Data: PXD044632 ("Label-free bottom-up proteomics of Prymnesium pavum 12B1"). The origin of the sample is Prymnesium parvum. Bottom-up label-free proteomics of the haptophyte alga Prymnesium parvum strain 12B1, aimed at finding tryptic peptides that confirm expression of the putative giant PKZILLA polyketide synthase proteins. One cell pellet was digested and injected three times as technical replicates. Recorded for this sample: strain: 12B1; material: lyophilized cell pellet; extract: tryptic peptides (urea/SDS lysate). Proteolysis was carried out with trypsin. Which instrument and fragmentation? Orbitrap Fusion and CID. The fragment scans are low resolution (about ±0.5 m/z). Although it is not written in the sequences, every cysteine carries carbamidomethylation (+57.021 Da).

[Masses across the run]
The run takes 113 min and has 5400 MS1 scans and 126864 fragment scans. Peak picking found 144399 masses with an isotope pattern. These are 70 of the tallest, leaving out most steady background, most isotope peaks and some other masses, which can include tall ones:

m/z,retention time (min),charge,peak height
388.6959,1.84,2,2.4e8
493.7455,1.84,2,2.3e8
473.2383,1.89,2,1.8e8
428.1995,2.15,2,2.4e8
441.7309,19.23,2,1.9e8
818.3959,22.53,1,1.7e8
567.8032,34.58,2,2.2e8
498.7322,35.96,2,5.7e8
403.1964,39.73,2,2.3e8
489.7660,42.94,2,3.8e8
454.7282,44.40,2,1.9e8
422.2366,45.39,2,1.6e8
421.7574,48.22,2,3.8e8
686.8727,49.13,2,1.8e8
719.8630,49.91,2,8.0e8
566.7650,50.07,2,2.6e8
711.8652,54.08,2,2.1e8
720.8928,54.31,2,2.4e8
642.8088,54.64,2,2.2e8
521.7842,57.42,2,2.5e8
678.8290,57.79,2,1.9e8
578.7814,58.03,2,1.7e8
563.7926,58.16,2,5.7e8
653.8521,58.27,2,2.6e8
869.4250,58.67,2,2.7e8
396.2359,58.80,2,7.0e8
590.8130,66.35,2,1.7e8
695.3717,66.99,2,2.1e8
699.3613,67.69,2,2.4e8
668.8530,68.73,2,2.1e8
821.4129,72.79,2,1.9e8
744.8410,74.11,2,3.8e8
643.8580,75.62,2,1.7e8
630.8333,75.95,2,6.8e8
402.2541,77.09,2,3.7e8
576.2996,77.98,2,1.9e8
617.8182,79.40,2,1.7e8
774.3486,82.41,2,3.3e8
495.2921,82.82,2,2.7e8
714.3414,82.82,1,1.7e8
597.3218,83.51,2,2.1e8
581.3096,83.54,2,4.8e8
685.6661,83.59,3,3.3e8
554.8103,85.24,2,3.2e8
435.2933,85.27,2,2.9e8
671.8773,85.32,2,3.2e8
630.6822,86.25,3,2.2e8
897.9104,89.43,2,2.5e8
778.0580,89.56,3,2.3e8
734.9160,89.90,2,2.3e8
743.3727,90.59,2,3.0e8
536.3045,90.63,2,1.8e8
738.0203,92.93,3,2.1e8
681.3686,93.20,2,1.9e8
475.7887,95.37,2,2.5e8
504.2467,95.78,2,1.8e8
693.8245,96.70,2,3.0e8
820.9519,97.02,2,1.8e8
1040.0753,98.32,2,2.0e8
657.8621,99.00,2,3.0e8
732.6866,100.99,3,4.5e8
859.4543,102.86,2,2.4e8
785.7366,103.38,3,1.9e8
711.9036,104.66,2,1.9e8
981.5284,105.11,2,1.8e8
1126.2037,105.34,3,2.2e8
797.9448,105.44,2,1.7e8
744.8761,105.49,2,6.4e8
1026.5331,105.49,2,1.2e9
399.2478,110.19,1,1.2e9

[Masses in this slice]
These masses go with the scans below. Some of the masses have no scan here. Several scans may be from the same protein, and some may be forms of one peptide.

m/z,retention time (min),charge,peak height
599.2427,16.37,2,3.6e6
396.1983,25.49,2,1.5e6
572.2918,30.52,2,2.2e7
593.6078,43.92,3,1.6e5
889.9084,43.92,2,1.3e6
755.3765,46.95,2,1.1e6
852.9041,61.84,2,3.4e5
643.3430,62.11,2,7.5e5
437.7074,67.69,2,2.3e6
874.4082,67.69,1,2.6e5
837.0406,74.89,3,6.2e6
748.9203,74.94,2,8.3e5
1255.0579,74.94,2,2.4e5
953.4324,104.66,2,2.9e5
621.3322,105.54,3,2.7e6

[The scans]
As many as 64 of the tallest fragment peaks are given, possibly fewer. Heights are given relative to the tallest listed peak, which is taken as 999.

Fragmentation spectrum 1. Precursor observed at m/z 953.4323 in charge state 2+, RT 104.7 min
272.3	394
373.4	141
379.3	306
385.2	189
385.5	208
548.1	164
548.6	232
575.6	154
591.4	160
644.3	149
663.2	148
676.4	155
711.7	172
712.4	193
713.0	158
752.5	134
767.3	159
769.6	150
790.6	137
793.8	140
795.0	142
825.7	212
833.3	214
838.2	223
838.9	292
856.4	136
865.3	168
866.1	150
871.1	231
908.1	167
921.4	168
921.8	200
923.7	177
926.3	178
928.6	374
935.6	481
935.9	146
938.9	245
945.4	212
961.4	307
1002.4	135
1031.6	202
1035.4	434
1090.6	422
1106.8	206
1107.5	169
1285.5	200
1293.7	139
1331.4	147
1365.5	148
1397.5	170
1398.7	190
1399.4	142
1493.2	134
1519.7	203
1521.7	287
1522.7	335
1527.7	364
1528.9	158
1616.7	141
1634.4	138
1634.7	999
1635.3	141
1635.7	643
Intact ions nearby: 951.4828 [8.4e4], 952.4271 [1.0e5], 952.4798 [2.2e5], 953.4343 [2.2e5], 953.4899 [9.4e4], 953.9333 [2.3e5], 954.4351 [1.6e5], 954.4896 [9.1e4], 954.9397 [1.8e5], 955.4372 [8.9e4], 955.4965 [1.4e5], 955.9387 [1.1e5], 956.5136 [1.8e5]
Matched peaks:
- y2 +PR, 272.3
- y3 +I, 385.5
- y4 +Y, 548.6
- y5 +Q, 676.4
- y8 +DDE, 1035.4
- y9 +A, 1106.8
- y11 +YQ, 1397.5
- b12, 1521.7
- b13 +I, 1634.7
- y12-NH3, 1527.7
- b13-H2O, 1616.7
- a5, 644.3
- prec-NH3^2, 945.4
- b12+i, 1522.7
- y12-NH3+i, 1528.9
Possible peptides:
1. DVFFYQADDEQYIPR (confidence 99%)
Source protein: Tubulin gamma chain (AB1Y20_004255, A0AB34J765)

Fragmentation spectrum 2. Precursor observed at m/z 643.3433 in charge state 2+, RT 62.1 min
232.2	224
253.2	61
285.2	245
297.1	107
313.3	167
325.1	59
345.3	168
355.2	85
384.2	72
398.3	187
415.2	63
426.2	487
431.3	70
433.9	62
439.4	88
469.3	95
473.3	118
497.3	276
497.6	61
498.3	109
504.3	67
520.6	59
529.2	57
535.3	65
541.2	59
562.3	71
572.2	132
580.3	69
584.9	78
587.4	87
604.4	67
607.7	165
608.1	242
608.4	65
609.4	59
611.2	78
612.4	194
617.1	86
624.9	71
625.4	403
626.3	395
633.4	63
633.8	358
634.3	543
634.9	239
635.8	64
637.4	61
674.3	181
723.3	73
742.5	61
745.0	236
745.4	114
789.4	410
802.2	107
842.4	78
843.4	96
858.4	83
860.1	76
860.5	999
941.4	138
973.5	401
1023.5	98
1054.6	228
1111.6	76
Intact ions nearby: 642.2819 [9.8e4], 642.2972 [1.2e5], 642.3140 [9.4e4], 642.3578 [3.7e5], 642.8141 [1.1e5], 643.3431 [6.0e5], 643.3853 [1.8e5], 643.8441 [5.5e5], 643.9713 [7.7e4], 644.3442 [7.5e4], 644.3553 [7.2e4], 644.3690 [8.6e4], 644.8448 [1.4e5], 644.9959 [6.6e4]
Matched peaks:
- y2 +GR, 232.2
- y3 +I, 345.3
- y4 +Q, 473.3
- y5 +N, 587.4
- y6 +S, 674.3
- y7 +D, 789.4
- y8 +A, 860.5
- y9 +L, 973.5
- y12^2 +AGL, 608.1
- b4, 313.3
- b5 +L, 426.2
- b6 +A, 497.3
- b7 +D, 612.4
- b10 +SNQ, 941.4
- b11 +I, 1054.6
- b12 +G, 1111.6
- y8-H2O, 842.4
- y8-NH3, 843.4
- a4, 285.2
- a5, 398.3
- prec-H2O^2, 634.3
Possible peptides:
1. AAGLLADSNQIGR (confidence 99%)
Source protein: Nucleolar protein 16 (AB1Y20_008621, A0AB34IV17)

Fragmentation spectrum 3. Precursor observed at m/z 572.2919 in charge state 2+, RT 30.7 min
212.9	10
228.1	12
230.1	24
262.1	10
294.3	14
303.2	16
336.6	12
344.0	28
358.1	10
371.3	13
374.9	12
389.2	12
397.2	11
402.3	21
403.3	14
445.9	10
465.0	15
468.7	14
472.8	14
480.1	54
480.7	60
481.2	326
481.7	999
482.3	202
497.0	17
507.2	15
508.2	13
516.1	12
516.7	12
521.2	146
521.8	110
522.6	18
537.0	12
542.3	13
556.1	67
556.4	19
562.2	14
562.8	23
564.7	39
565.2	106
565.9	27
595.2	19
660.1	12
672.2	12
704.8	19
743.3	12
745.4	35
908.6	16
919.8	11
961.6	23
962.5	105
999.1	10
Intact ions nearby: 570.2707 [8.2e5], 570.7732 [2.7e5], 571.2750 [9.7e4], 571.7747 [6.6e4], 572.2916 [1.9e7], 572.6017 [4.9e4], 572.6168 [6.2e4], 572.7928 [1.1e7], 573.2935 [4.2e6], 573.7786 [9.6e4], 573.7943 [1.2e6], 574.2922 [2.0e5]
Matched peaks: none
Possible peptides: unassigned

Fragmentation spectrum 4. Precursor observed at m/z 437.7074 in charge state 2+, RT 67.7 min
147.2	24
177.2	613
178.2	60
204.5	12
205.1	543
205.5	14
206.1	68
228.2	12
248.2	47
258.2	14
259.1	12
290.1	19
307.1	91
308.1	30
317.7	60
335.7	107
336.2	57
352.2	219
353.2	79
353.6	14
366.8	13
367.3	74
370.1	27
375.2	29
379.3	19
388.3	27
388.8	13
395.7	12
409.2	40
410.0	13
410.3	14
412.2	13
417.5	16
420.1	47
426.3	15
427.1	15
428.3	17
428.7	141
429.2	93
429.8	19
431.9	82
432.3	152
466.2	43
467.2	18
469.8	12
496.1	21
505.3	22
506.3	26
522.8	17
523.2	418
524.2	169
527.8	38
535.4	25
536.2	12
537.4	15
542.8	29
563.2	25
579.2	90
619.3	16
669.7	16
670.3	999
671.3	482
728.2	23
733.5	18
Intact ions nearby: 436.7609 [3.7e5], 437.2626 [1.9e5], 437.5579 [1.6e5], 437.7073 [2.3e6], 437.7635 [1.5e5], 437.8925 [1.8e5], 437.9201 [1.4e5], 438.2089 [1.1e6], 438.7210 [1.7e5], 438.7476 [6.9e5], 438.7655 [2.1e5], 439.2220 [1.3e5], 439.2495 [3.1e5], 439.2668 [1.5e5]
Matched peaks:
- y1 +K, 147.2
- y2 +T, 248.2
- y4 +SM, 466.2
- y5 +G, 523.2
- y6 +F, 670.3
- y6^2, 335.7
- b2 +GF, 205.1
- b3 +F, 352.2
- b4 +G, 409.2
- b5 +S, 496.1
- b7 +MT, 728.2
- y5-H2O, 505.3
- a2, 177.2
- prec-H2O^2, 428.7
- y4+i, 467.2
- y5+i, 524.2
- y6+i, 671.3
Possible peptides:
1. GFFGSMTK (confidence 99%)
Source protein: Peptidase C14 caspase domain-containing protein (AB1Y20_017127, A0AB34IBU0)

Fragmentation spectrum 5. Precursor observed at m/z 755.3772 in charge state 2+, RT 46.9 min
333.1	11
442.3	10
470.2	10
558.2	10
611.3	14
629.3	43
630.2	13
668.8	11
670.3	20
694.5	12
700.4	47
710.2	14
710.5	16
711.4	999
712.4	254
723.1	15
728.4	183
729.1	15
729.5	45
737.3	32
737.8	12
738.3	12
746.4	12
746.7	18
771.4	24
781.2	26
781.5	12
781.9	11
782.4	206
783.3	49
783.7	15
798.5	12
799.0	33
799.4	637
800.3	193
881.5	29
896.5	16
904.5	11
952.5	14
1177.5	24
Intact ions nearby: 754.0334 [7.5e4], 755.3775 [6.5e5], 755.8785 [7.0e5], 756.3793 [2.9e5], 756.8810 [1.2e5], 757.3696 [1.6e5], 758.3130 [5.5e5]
Matched peaks:
- y7, 711.4
- y8 +A, 782.4
- y9 +V, 881.5
- b6, 629.3
- b7 +V, 728.4
- b8 +A, 799.4
- b9 +P, 896.5
- b12 +P(+15.99)PA, 1177.5
- a7, 700.4
- a8, 771.4
- b6+i, 630.2
- y7+i, 712.4
- y8+i, 783.3
- b8+i, 800.3
Possible peptides:
1. EAVEEAVAPP(+15.99)PAASR (confidence 20%)
2. EAVEEAVAPPP(+15.99)AASR (confidence 20%)
Too few site-determining ions to place the modification firmly.
Source protein: Peptidase C14 caspase domain-containing protein (AB1Y20_017127, A0AB34IBU0), if the peptide is right

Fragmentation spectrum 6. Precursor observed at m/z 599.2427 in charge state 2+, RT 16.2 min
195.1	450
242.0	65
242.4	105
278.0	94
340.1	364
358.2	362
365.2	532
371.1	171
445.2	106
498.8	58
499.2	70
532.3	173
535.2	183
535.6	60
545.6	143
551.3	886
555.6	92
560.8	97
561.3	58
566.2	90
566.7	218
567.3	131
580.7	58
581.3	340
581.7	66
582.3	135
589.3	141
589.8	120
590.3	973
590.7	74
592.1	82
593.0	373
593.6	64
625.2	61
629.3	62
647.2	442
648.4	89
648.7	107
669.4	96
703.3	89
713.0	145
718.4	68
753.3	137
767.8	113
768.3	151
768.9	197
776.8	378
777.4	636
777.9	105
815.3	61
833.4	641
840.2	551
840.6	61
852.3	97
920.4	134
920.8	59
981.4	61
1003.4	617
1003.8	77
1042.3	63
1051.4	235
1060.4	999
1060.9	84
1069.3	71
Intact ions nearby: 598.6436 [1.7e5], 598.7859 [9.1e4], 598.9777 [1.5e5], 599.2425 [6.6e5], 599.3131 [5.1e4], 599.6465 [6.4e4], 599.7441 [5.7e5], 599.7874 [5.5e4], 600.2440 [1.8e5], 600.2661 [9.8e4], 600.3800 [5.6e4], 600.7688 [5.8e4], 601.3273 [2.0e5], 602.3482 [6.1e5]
Matched peaks:
- y2 +MK, 278.0
- y3 +S, 365.2
- y5 +AD, 551.3
- y7 +SD, 753.3
- y8 +S, 840.2
- y9 +Y, 1003.4
- y10 +G, 1060.4
- b2 +HG, 195.1
- b3 +Y, 358.2
- b4 +S, 445.2
- b5 +S, 532.3
- b6 +D, 647.2
- b7 +A, 718.4
- b8 +D, 833.4
- b9 +S, 920.4
- b10 +M, 1051.4
- y10-H2O, 1042.3
- b3-H2O, 340.1
- b6-H2O, 629.3
- b8-H2O, 815.3
- prec-H2O^2, 590.3
- b6+i, 648.4
Possible peptides:
1. HGYSSDADSMK (confidence 99%)
Source protein: Peptidase C14 caspase domain-containing protein (AB1Y20_017127, A0AB34IBU0)

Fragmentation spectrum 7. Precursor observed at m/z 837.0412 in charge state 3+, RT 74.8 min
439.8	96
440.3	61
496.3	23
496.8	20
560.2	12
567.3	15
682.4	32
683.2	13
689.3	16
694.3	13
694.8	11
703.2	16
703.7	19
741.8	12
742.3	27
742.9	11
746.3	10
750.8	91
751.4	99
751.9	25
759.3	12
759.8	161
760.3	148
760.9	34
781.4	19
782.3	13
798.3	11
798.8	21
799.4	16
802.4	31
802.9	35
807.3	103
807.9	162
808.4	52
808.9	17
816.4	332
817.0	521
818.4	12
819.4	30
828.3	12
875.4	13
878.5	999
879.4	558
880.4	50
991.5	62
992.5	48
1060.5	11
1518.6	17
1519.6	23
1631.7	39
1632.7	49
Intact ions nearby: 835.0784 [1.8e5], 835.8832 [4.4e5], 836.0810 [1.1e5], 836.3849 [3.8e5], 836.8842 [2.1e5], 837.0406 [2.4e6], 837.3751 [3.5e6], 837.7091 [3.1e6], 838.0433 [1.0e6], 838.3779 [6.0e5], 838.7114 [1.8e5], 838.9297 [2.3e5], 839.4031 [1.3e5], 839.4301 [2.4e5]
Matched peaks:
- y4, 567.3
- y5 +D, 682.4
- y6 +V, 781.4
- y7 +P, 878.5
- y7^2, 439.8
- y8 +I, 991.5
- y8^2, 496.3
- y21^3, 798.8
- b5, 560.2
- b6 +E, 689.3
- b7 +A, 760.3
- b8 +D, 875.4
- b10 +GK, 1060.5
- b14^2, 759.8
- b15 +I, 1631.7
- b15^2, 816.4
- b7-H2O, 742.3
- b14-H2O^2, 750.8
- b15-H2O^2, 807.3
- y5+i, 683.2
- y7+i, 879.4
- y8+i, 992.5
- b15+i, 1632.7
Possible peptides:
1. DTNNDEADGKDETLIPVDYQEK (confidence 99%)
Source protein: Peptidase C14 caspase domain-containing protein (AB1Y20_017127, A0AB34IBU0)

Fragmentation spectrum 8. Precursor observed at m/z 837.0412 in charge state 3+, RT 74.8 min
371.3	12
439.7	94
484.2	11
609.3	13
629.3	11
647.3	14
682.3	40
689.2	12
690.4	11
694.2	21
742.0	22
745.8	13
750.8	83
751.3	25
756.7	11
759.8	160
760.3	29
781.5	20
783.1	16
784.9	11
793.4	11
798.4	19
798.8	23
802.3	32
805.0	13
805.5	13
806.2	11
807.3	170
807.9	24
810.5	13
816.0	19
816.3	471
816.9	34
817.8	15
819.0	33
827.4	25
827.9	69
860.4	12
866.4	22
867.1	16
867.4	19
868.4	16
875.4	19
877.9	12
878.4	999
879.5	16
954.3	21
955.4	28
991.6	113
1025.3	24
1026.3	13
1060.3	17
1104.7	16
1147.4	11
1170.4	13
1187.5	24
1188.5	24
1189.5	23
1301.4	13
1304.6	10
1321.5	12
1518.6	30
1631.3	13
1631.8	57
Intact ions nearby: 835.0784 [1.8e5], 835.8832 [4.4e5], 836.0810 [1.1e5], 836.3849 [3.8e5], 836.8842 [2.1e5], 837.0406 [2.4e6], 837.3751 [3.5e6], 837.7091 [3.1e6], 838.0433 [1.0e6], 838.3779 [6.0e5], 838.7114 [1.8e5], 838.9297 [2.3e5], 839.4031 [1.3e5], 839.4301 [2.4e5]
The same precursor as scan 7 and at about the same time. Recurring here: that scan's b14^2, b15, b15^2, y5, y7, y7^2, y8 and y21^3.
Matched peaks:
- y5, 682.3
- y7 +PV, 878.4
- y7^2, 439.7
- y8 +I, 991.6
- y21^3, 798.8
- b7, 760.3
- b14, 1518.6
- b14^2, 759.8
- b15 +I, 1631.8
- b15^2, 816.3
- y15-H2O^2, 866.4
- b13-H2O^2, 694.2
- b14-H2O^2, 750.8
- b15-H2O^2, 807.3
- y7+i, 879.5
Possible peptides:
1. DTNNDEADGKDETLIPVDYQEK (confidence 99%)
Source protein: Peptidase C14 caspase domain-containing protein (AB1Y20_017127, A0AB34IBU0)

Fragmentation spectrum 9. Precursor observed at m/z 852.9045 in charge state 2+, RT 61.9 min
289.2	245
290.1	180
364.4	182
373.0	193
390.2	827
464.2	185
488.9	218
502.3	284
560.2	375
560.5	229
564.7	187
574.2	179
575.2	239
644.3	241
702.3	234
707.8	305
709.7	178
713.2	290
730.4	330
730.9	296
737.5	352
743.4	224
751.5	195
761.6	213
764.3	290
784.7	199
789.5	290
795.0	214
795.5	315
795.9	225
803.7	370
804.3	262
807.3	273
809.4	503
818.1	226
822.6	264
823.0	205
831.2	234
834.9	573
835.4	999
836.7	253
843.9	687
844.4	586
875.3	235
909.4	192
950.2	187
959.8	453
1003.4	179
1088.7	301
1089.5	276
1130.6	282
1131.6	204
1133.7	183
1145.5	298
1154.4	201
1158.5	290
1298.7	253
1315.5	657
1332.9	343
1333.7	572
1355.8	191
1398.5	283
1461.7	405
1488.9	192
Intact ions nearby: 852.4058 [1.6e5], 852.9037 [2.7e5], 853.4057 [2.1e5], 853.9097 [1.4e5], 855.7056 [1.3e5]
Matched peaks:
- y3 +AAK, 289.2
- y4 +T, 390.2
- y6 +AV, 560.2
- y8 +AA, 702.3
- y10 +QE, 959.8
- y11 +E, 1088.7
- y13 +ED, 1332.9
- y14^2 +Q, 730.9
- b4, 502.3
- b8, 1003.4
- b10 +AA, 1145.5
- b12 +AV, 1315.5
- b12-NH3, 1298.7
- b13-H2O, 1398.5
- prec-H2O^2, 843.9
Possible peptides:
1. MIQEDEQEAAAVTAAK (confidence 99%)
Source protein: Nucleolar protein 16 (AB1Y20_008621, A0AB34IV17)

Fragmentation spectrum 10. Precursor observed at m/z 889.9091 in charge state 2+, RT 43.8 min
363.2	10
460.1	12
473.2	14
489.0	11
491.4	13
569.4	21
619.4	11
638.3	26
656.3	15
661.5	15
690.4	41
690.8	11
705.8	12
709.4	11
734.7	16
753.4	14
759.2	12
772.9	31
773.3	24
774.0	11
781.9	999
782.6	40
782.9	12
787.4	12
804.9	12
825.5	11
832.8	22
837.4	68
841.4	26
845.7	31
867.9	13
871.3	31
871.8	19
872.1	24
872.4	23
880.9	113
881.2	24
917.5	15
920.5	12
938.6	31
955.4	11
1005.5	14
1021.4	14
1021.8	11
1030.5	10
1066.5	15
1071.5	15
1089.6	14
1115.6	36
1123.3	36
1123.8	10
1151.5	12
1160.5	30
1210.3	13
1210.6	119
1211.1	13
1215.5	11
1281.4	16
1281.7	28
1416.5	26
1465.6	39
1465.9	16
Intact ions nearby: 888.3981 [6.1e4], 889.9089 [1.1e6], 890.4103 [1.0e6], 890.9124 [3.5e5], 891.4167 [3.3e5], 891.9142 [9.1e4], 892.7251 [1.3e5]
Matched peaks:
- y6, 690.4
- y7 +F, 837.4
- y8 +T, 938.6
- y11 +SGQ, 1210.6
- y12 +A, 1281.7
- y14 +PS, 1465.6
- y15^2 +P, 781.9
- b6, 569.4
- b9 +SGQ, 841.4
- b12 +TFA, 1160.5
- b14 +QQ, 1416.5
- y15-H2O^2, 772.9
- b7-H2O, 638.3
- prec-H2O^2, 880.9
Possible peptides:
1. DTPPSASGQTFAQQSEK (confidence 99%)
Source protein: Peptidase C14 caspase domain-containing protein (AB1Y20_017127, A0AB34IBU0)

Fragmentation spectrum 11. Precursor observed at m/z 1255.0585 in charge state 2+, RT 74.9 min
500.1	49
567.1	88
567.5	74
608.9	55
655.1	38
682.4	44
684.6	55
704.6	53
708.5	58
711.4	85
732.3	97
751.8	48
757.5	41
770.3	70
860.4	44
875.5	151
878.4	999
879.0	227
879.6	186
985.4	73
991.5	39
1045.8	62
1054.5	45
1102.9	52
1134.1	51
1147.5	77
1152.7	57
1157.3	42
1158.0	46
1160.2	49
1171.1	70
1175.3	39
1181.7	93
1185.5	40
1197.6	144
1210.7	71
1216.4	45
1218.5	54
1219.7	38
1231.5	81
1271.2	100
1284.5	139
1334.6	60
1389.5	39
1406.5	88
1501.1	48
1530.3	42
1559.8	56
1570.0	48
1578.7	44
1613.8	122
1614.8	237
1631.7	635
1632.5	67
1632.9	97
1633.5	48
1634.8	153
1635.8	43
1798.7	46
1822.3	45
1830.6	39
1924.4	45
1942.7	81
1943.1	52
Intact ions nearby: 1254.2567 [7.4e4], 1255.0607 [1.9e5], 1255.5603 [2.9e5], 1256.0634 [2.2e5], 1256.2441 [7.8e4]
Same neutral mass as scan 7, in a different charge state and at about the same time. Recurring here: scan 7's b15, y4, y5, y7 and y8.
Matched peaks:
- y4, 567.1
- y5 +D, 682.4
- y7 +PV, 878.4
- y8 +I, 991.5
- y11 +ETL, 1334.6
- y14 +GKD, 1634.8
- y21^2, 1197.6
- b11, 1175.3
- b15, 1631.7
- b18 +PVD, 1942.7
- y7-H2O, 860.4
- y13-H2O, 1559.8
- b15-H2O, 1613.8
- b15-NH3, 1614.8
- a7, 732.3
- b8 or y15^2, 875.5
- b15+i, 1632.5
- y14+i, 1635.8
Possible peptides:
1. DTNNDEADGKDETLIPVDYQEK (confidence 90%)
Source protein: Peptidase C14 caspase domain-containing protein (AB1Y20_017127, A0AB34IBU0)

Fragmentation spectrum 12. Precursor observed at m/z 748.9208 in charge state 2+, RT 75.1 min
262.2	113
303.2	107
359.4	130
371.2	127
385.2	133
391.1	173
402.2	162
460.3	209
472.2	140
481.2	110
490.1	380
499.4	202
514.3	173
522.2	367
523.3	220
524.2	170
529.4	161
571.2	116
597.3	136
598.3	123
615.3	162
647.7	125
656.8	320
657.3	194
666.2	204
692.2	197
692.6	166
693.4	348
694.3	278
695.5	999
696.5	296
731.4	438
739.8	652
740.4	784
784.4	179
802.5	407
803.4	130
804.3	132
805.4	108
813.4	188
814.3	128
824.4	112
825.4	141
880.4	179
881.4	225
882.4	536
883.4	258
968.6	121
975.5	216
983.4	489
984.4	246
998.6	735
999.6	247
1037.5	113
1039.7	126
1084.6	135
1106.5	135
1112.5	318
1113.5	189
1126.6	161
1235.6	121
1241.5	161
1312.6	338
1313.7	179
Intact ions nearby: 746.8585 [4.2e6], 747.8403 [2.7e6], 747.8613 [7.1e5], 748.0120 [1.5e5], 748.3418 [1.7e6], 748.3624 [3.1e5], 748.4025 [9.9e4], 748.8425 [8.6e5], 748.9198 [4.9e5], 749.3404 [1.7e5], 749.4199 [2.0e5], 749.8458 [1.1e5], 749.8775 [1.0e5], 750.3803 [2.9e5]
Matched peaks:
- y2 +SR, 262.2
- y3 +P, 359.4
- y4 +T, 460.3
- y9, 998.6
- y10 +Q, 1126.6
- b4, 371.2
- b5 +Q, 499.4
- b10, 1037.5
- b12 +TP, 1235.6
- b5-H2O, 481.2
- prec-H2O^2, 740.4
- y9+i, 999.6
Possible peptides:
1. GTVLQPLQTVTPSR (confidence 90%)
Source protein: PDZ domain-containing protein (AB1Y20_002533, A0AB34JBL6)

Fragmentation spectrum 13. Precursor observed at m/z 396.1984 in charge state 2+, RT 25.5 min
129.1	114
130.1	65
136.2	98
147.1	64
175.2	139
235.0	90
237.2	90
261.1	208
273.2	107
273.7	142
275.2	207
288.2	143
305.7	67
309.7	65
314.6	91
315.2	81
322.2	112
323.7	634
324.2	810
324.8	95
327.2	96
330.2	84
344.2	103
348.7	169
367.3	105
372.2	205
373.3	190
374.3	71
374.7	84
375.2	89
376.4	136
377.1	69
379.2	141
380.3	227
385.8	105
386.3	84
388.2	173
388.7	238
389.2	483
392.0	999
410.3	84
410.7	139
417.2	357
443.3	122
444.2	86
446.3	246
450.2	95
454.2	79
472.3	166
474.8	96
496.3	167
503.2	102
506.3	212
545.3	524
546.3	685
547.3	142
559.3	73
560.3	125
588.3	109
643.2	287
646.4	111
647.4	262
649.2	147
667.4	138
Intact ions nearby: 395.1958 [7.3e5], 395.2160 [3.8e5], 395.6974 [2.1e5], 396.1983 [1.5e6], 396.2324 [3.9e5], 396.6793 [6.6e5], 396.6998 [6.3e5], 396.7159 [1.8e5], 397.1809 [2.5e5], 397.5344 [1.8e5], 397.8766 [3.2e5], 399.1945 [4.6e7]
Matched peaks: none
Possible peptides: not identified

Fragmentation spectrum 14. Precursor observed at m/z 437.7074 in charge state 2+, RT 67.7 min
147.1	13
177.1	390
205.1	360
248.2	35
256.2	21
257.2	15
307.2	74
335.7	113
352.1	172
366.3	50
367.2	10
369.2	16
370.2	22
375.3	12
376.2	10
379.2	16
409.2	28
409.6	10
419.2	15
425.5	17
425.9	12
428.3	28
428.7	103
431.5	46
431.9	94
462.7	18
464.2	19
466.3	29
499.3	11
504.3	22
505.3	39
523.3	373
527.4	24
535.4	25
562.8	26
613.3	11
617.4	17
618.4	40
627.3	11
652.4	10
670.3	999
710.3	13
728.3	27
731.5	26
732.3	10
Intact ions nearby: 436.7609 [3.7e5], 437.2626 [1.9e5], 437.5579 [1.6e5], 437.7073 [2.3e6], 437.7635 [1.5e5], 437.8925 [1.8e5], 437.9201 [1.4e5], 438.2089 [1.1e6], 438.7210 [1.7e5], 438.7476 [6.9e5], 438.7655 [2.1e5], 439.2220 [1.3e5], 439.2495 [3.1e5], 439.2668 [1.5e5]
The same precursor as scan 4 and at about the same time. Shared peaks include scan 4's b3, b4, b7, y2, y4, y5, y6 and y6^2.
Matched peaks:
- y2 +TK, 248.2
- y4 +SM, 466.3
- y5 +G, 523.3
- y6 +F, 670.3
- y6^2, 335.7
- b2 +GF, 205.1
- b3 +F, 352.1
- b4 +G, 409.2
- b7 +SMT, 728.3
- y5-H2O, 505.3
- a2, 177.1
- prec-H2O^2, 428.7
Possible peptides:
1. GFFGSMTK (confidence 99%)
Source protein: Peptidase C14 caspase domain-containing protein (AB1Y20_017127, A0AB34IBU0)

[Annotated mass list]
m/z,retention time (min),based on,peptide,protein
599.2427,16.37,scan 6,HGYSSDADSMK,Peptidase C14 caspase domain-containing protein (A0AB34IBU0)
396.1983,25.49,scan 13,not assigned,-
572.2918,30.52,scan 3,not assigned,-
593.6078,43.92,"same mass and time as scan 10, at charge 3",DTPPSASGQTFAQQSEK,Peptidase C14 caspase domain-containing protein (A0AB34IBU0)
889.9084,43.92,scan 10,DTPPSASGQTFAQQSEK,Peptidase C14 caspase domain-containing protein (A0AB34IBU0)
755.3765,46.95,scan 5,EAVEEAVAPP(+15.99)PAASR (only a guess),"Peptidase C14 caspase domain-containing protein (A0AB34IBU0), if the peptide is right"
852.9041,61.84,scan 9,MIQEDEQEAAAVTAAK,Nucleolar protein 16 (A0AB34IV17)
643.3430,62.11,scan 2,AAGLLADSNQIGR,Nucleolar protein 16 (A0AB34IV17)
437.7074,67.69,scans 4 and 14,GFFGSMTK,Peptidase C14 caspase domain-containing protein (A0AB34IBU0)
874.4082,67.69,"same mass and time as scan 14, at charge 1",GFFGSMTK,Peptidase C14 caspase domain-containing protein (A0AB34IBU0)
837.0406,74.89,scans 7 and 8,DTNNDEADGKDETLIPVDYQEK,Peptidase C14 caspase domain-containing protein (A0AB34IBU0)
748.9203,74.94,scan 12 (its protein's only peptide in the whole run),GTVLQPLQTVTPSR,PDZ domain-containing protein (A0AB34JBL6) (rests on one peptide)
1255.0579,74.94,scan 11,DTNNDEADGKDETLIPVDYQEK,Peptidase C14 caspase domain-containing protein (A0AB34IBU0)
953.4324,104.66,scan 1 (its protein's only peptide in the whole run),DVFFYQADDEQYIPR,Tubulin gamma chain (A0AB34J765) (rests on one peptide)
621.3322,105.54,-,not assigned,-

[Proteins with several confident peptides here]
- Scans 2 and 9: 2 peptides of Nucleolar protein 16 (AB1Y20_008621, A0AB34IV17). These scans cover residues 51-63 and 153-168 of its 199 residues.
- Scans 4, 6, 7, 8, 10, 11 and 14: 4 peptides of Peptidase C14 caspase domain-containing protein (AB1Y20_017127, A0AB34IBU0). These scans cover residues 2-9, 32-48, 185-195 and 241-262 of its 379 residues. Scan 5 may belong here too.